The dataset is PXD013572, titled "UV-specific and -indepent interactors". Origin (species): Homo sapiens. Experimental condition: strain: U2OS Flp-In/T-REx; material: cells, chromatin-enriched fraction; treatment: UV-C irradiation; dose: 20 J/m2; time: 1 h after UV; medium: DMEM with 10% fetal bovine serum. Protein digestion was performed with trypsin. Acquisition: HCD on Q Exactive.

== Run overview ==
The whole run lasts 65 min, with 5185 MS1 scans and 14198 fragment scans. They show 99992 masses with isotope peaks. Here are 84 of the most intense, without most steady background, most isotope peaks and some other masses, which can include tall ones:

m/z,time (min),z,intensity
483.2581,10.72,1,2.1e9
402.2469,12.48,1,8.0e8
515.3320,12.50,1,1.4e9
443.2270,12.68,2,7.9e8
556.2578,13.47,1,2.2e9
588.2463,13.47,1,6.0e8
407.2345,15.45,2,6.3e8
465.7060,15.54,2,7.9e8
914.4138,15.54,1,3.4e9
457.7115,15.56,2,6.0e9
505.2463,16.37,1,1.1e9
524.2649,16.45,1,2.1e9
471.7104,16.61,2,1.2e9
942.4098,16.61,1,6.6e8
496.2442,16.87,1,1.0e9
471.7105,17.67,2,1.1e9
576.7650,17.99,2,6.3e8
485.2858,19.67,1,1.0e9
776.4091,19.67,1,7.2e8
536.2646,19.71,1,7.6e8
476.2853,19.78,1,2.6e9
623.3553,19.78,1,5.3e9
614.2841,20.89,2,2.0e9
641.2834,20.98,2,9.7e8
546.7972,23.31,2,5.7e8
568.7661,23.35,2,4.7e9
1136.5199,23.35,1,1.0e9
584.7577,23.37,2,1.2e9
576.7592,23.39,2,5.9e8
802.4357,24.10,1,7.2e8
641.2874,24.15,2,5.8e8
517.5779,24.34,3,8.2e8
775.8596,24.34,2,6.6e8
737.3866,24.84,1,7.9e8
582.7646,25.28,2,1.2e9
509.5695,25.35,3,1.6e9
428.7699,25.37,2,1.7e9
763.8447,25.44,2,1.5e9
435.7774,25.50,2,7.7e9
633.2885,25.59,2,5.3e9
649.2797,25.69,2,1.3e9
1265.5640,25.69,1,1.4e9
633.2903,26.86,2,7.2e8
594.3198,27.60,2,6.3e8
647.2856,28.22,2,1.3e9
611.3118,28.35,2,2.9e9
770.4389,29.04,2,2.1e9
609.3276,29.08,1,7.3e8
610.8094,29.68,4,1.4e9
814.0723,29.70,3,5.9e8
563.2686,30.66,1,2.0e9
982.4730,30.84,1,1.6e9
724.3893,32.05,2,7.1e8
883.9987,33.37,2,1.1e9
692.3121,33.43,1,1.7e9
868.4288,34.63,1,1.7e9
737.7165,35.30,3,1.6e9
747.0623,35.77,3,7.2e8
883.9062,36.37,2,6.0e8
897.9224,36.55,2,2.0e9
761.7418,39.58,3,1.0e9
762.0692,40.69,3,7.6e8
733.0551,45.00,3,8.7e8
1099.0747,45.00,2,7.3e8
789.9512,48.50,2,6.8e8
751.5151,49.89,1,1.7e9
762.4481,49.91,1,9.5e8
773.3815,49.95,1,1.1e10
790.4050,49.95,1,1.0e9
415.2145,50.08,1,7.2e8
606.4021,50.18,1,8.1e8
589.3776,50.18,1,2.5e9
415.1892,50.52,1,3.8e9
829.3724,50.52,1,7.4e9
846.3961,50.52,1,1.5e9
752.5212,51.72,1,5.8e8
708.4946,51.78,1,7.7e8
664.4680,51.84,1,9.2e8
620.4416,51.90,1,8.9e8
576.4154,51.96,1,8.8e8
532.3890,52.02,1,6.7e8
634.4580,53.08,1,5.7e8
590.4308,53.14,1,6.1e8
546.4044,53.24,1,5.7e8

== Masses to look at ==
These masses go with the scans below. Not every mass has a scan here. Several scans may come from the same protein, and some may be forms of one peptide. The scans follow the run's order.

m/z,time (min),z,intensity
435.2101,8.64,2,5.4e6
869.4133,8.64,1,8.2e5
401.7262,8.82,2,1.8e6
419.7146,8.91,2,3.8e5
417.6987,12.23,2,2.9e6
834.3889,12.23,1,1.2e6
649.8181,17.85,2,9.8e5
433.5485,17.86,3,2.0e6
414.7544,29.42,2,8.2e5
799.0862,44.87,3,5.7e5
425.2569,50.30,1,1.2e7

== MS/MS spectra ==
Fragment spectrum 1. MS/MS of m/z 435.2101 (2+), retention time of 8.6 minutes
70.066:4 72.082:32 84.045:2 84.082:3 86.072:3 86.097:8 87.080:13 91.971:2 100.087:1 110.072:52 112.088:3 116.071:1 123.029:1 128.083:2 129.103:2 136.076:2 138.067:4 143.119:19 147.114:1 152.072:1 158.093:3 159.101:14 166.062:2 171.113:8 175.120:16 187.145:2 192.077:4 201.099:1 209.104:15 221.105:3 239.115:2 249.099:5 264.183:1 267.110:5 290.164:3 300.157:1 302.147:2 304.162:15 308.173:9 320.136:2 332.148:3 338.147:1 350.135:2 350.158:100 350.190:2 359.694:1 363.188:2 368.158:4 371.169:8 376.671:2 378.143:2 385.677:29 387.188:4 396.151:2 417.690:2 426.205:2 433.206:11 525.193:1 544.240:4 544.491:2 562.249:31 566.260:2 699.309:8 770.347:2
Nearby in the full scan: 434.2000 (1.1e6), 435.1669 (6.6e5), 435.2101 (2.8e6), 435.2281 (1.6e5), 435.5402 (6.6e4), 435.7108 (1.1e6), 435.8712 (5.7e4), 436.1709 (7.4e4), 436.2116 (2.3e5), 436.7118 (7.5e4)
Identified fragments: 175.120: y1 | 304.162: y2 | 433.206: y3 | 562.249: y4 | 699.309: y5 | 350.158: y5(2+) | 770.347: y6 | 385.677: y6(2+) | 171.113: b2 | 308.173: b3 | 566.260: b5 | 158.093: y1-17 | 544.240: y4-18 | 376.671: y6-18(2+) | 290.164: b3-18 | 143.119: a2 | 426.205: p-18(2+) | 209.104: internal AH | 239.115: internal HE-28 | 249.099: internal HE-18 | 267.110: internal HE | 320.136: internal AHE-18 | 338.147: internal AHE | 378.143: internal HEE-18 | 396.151: internal HEE | 525.193: internal HEEE | 72.082: imm(V) | 84.045: imm(E-18) | 110.072: imm(H) | 112.088: imm(R-17)
Leading candidate: VAHEEER
Match confidence: very strong, 99%
Also possible: none

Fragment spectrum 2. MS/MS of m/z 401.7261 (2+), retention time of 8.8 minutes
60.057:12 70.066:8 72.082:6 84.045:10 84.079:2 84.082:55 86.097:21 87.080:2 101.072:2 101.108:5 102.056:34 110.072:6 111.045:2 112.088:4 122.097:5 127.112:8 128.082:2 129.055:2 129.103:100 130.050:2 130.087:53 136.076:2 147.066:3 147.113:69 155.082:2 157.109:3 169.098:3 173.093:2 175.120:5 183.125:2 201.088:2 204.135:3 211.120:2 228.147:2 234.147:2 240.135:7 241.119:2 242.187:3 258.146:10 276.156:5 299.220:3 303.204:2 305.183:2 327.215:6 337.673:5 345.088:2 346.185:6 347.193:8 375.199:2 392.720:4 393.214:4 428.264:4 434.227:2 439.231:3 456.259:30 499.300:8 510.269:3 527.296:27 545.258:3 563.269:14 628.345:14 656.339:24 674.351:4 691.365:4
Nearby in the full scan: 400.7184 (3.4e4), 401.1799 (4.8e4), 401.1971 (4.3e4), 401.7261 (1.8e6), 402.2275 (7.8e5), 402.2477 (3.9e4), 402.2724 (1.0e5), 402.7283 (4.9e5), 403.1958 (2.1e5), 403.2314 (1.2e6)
Identified fragments: 147.113: y1 | 276.156: y2 | 347.193: y3 | 228.147: b2 | 327.215: b3 | 456.259: b4 | 527.296: b5 | 656.339: b6 | 129.103: y1-18 | 130.087: y1-17 | 258.146: y2-18 | 211.120: b2-17 | 439.231: b4-17 | 510.269: b5-17 | 299.220: a3 | 428.264: a4 | 499.300: a5 | 628.345: a6 | 392.720: p-18(2+) | 393.214: p-17(2+) | 72.082: imm(V) | 84.045: imm(E-18) | 84.082: imm(K-17) | 101.108: imm(K) | 102.056: imm(E) | 112.088: imm(R-17)
Leading candidate: RAVEAEK
Match confidence: very strong, 99%
Also possible: none

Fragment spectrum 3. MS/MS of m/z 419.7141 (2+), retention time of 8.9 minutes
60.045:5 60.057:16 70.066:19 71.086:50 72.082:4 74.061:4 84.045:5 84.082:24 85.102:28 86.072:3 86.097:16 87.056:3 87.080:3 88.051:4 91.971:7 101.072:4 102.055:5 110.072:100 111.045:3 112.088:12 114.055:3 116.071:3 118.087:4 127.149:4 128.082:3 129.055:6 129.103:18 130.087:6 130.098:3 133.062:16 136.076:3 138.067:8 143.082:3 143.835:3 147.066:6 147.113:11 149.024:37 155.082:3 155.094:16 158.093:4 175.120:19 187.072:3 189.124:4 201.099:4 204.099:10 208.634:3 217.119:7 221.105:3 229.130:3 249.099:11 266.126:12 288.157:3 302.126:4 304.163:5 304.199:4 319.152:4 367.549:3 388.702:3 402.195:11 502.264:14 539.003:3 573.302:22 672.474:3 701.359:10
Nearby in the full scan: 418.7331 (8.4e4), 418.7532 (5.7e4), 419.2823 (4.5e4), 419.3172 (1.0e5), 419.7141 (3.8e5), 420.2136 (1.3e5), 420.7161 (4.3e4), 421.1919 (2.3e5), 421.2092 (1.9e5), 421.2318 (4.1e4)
Identified fragments: 175.120: y1 | 304.163: y2 | 502.264: y4 | 573.302: y5 | 701.359: y6 | 266.126: b2 | 158.093: y1-17 | 249.099: b2-17 | 319.152: b3-18 | 70.066: imm(P) | 74.061: imm(T) | 84.045: imm(E-18) | 101.072: imm(Q) | 102.055: imm(E) | 110.072: imm(H) | 112.088: imm(R-17)
Leading candidate: HQAPTER
Match confidence: very strong, 99%
Also possible: none

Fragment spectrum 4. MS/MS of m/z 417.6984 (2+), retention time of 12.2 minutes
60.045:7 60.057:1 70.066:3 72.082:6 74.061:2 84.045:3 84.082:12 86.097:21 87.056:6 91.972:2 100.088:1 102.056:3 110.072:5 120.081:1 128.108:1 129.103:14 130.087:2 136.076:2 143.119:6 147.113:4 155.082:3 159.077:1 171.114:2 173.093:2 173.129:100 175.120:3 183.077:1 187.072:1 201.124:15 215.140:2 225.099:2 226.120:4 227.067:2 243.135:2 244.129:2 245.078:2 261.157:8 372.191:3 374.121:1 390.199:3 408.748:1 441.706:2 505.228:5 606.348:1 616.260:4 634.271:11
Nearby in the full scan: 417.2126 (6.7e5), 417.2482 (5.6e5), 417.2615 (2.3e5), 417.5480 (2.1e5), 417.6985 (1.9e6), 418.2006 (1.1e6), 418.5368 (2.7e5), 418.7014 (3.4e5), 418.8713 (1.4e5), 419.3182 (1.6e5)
Identified fragments: 147.113: y1 | 261.157: y2 | 390.199: y3 | 505.228: y4 | 634.271: y5 | 201.124: b2 | 129.103: y1-18 | 130.087: y1-17 | 244.129: y2-17 | 372.191: y3-18 | 616.260: y5-18 | 60.045: a1 | 173.129: a2 | 215.140: internal LE-28 | 227.067: internal ED-18 | 243.135: internal LE | 245.078: internal ED | 374.121: internal EDE | 84.045: imm(E-18) | 84.082: imm(K-17) | 86.097: imm(L/I) | 87.056: imm(N) | 102.056: imm(E)
Leading candidate: SLEDENK
Match confidence: very strong, 99%
Also possible: none

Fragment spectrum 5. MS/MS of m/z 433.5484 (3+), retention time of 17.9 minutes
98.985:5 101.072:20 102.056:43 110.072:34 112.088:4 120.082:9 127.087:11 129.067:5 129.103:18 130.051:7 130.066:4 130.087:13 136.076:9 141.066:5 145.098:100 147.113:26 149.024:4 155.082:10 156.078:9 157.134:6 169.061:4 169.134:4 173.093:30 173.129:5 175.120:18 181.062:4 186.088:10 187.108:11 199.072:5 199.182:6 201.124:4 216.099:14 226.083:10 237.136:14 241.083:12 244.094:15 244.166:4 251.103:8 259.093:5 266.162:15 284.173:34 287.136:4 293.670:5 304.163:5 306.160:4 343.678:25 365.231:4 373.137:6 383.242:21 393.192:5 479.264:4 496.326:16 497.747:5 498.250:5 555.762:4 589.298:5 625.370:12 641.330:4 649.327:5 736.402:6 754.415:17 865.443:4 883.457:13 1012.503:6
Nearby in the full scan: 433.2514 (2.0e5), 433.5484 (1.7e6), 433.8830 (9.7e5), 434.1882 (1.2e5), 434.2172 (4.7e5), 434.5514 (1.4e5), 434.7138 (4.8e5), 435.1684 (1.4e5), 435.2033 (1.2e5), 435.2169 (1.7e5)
Identified fragments: 147.113: y1 | 284.173: y2 | 383.242: y3 | 496.326: y4 | 625.370: y5 | 754.415: y6 | 883.457: y7 | 1012.503: y8 | 173.093: b2 | 287.136: b3 | 129.103: y1-18 | 130.087: y1-17 | 266.162: y2-18 | 365.231: y3-18 | 736.402: y6-18 | 865.443: y7-18 | 497.747: y8-18(2+) | 155.082: b2-18 | 145.098: a2 | 186.088: internal AN | 216.099: internal NE-28 | 226.083: internal NE-18 | 237.136: internal VH | 241.083: internal EE-18 | 244.094: internal NE | 259.093: internal EE | 373.137: internal NEE | 479.264: internal EIVH | 102.056: imm(E) | 110.072: imm(H) | 498.250: y8-18(2+) iso1
Leading candidate: TANEEEEIVHK
Match confidence: very strong, 99%
Also possible: none

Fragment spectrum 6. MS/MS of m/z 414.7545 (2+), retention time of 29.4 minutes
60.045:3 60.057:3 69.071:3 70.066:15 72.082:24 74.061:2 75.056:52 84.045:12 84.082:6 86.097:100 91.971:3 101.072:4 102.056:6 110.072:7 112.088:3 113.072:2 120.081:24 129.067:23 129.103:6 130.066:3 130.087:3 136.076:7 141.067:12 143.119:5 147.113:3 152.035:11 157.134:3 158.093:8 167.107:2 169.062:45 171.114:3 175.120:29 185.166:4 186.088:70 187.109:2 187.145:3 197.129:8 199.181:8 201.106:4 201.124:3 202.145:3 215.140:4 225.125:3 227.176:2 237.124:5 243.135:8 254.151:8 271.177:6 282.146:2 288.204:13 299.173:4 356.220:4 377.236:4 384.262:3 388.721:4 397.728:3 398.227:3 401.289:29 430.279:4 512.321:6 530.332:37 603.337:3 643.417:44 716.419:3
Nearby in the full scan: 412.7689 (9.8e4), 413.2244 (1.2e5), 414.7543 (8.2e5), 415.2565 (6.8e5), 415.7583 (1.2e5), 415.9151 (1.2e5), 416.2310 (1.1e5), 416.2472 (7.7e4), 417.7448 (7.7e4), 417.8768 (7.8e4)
Identified fragments: 175.120: y1 | 288.204: y2 | 401.289: y3 | 530.332: y4 | 643.417: y5 | 186.088: b2 | 299.173: b3 | 384.262: y3-17 | 512.321: y4-18 | 377.236: y6-18(2+) | 169.062: b2-17 | 282.146: b3-17 | 158.093: a2 | 271.177: a3 | 199.181: internal LL-28 | 215.140: internal LE-28 | 225.125: internal LE-18 | 227.176: internal LL | 243.135: internal LE | 356.220: internal LEL | 84.045: imm(E-18) | 86.097: imm(L/I) | 101.072: imm(Q) | 102.056: imm(E) | 112.088: imm(R-17)
Leading candidate: GQLELLR
Match confidence: very strong, 98%
Also possible: none

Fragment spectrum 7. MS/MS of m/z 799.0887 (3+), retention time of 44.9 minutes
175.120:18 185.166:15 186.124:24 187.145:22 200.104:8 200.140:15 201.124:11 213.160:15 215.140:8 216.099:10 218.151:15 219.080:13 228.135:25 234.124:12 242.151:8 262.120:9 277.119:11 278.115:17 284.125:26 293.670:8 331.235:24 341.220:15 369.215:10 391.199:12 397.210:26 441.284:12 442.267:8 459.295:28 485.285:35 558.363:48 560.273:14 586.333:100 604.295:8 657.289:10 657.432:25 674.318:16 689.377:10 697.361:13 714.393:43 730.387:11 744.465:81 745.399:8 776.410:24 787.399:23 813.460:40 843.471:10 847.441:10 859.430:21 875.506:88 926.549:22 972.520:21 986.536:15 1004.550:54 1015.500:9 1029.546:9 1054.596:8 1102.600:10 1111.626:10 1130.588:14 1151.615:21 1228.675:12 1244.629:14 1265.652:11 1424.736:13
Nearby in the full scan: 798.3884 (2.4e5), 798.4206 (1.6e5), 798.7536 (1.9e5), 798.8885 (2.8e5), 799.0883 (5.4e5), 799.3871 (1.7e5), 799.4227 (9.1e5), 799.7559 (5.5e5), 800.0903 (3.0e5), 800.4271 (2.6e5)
Identified fragments: 218.151: y2 | 331.235: y3 | 459.295: y4 | 558.363: y5 | 657.432: y6 | 744.465: y7 | 875.506: y8 | 1004.550: y9 | 1151.615: y10 | 1265.652: y11 | 186.124: b2 | 859.430: b8 | 972.520: b9 | 1029.546: b10 | 1130.588: b11 | 1244.629: b12 | 200.140: y2-18 | 201.124: y2-17 | 441.284: y4-18 | 442.267: y4-17 | 986.536: y9-18 | 1102.600: a11 | 216.099: internal TN | 219.080: internal MS | 228.135: internal NI | 234.124: internal NF-28 | 242.151: internal QL | 262.120: internal NF | 277.119: internal FE | 278.115: internal YN | 284.125: internal PGE | 341.220: internal VQL | 391.199: internal IYN | 397.210: internal PGEI | 560.273: internal PGEIY | 674.318: internal PGEIYN
Leading candidate: GKPGEIYNIGTNFEMSVVQLAK
Match confidence: very strong, 99%
Also possible: none

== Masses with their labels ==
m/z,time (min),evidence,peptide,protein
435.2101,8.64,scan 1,VAHEEER,NES
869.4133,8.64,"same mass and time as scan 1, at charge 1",VAHEEER,NES
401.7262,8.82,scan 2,RAVEAEK,NES
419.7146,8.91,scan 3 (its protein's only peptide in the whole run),HQAPTER,KAT7 (rests on one peptide)
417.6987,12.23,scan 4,SLEDENK,NES
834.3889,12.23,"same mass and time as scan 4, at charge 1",SLEDENK,NES
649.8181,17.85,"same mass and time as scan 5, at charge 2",TANEEEEIVHK,SMYD5
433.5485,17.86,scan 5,TANEEEEIVHK,SMYD5
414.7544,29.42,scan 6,GQLELLR,SMYD5
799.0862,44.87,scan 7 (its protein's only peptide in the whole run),GKPGEIYNIGTNFEMSVVQLAK,TGDS (rests on one peptide)
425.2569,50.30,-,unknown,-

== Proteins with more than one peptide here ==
- Scans 1, 2 and 4: 3 peptides of Nestin (NES, P48681). These scans cover residues 114-120, 142-148 and 702-708 of its 1621 residues.
- Scans 5 and 6: 2 peptides of Protein-lysine N-trimethyltransferase SMYD5 (SMYD5, Q6GMV2). These scans cover residues 197-207 and 215-221 of its 418 residues.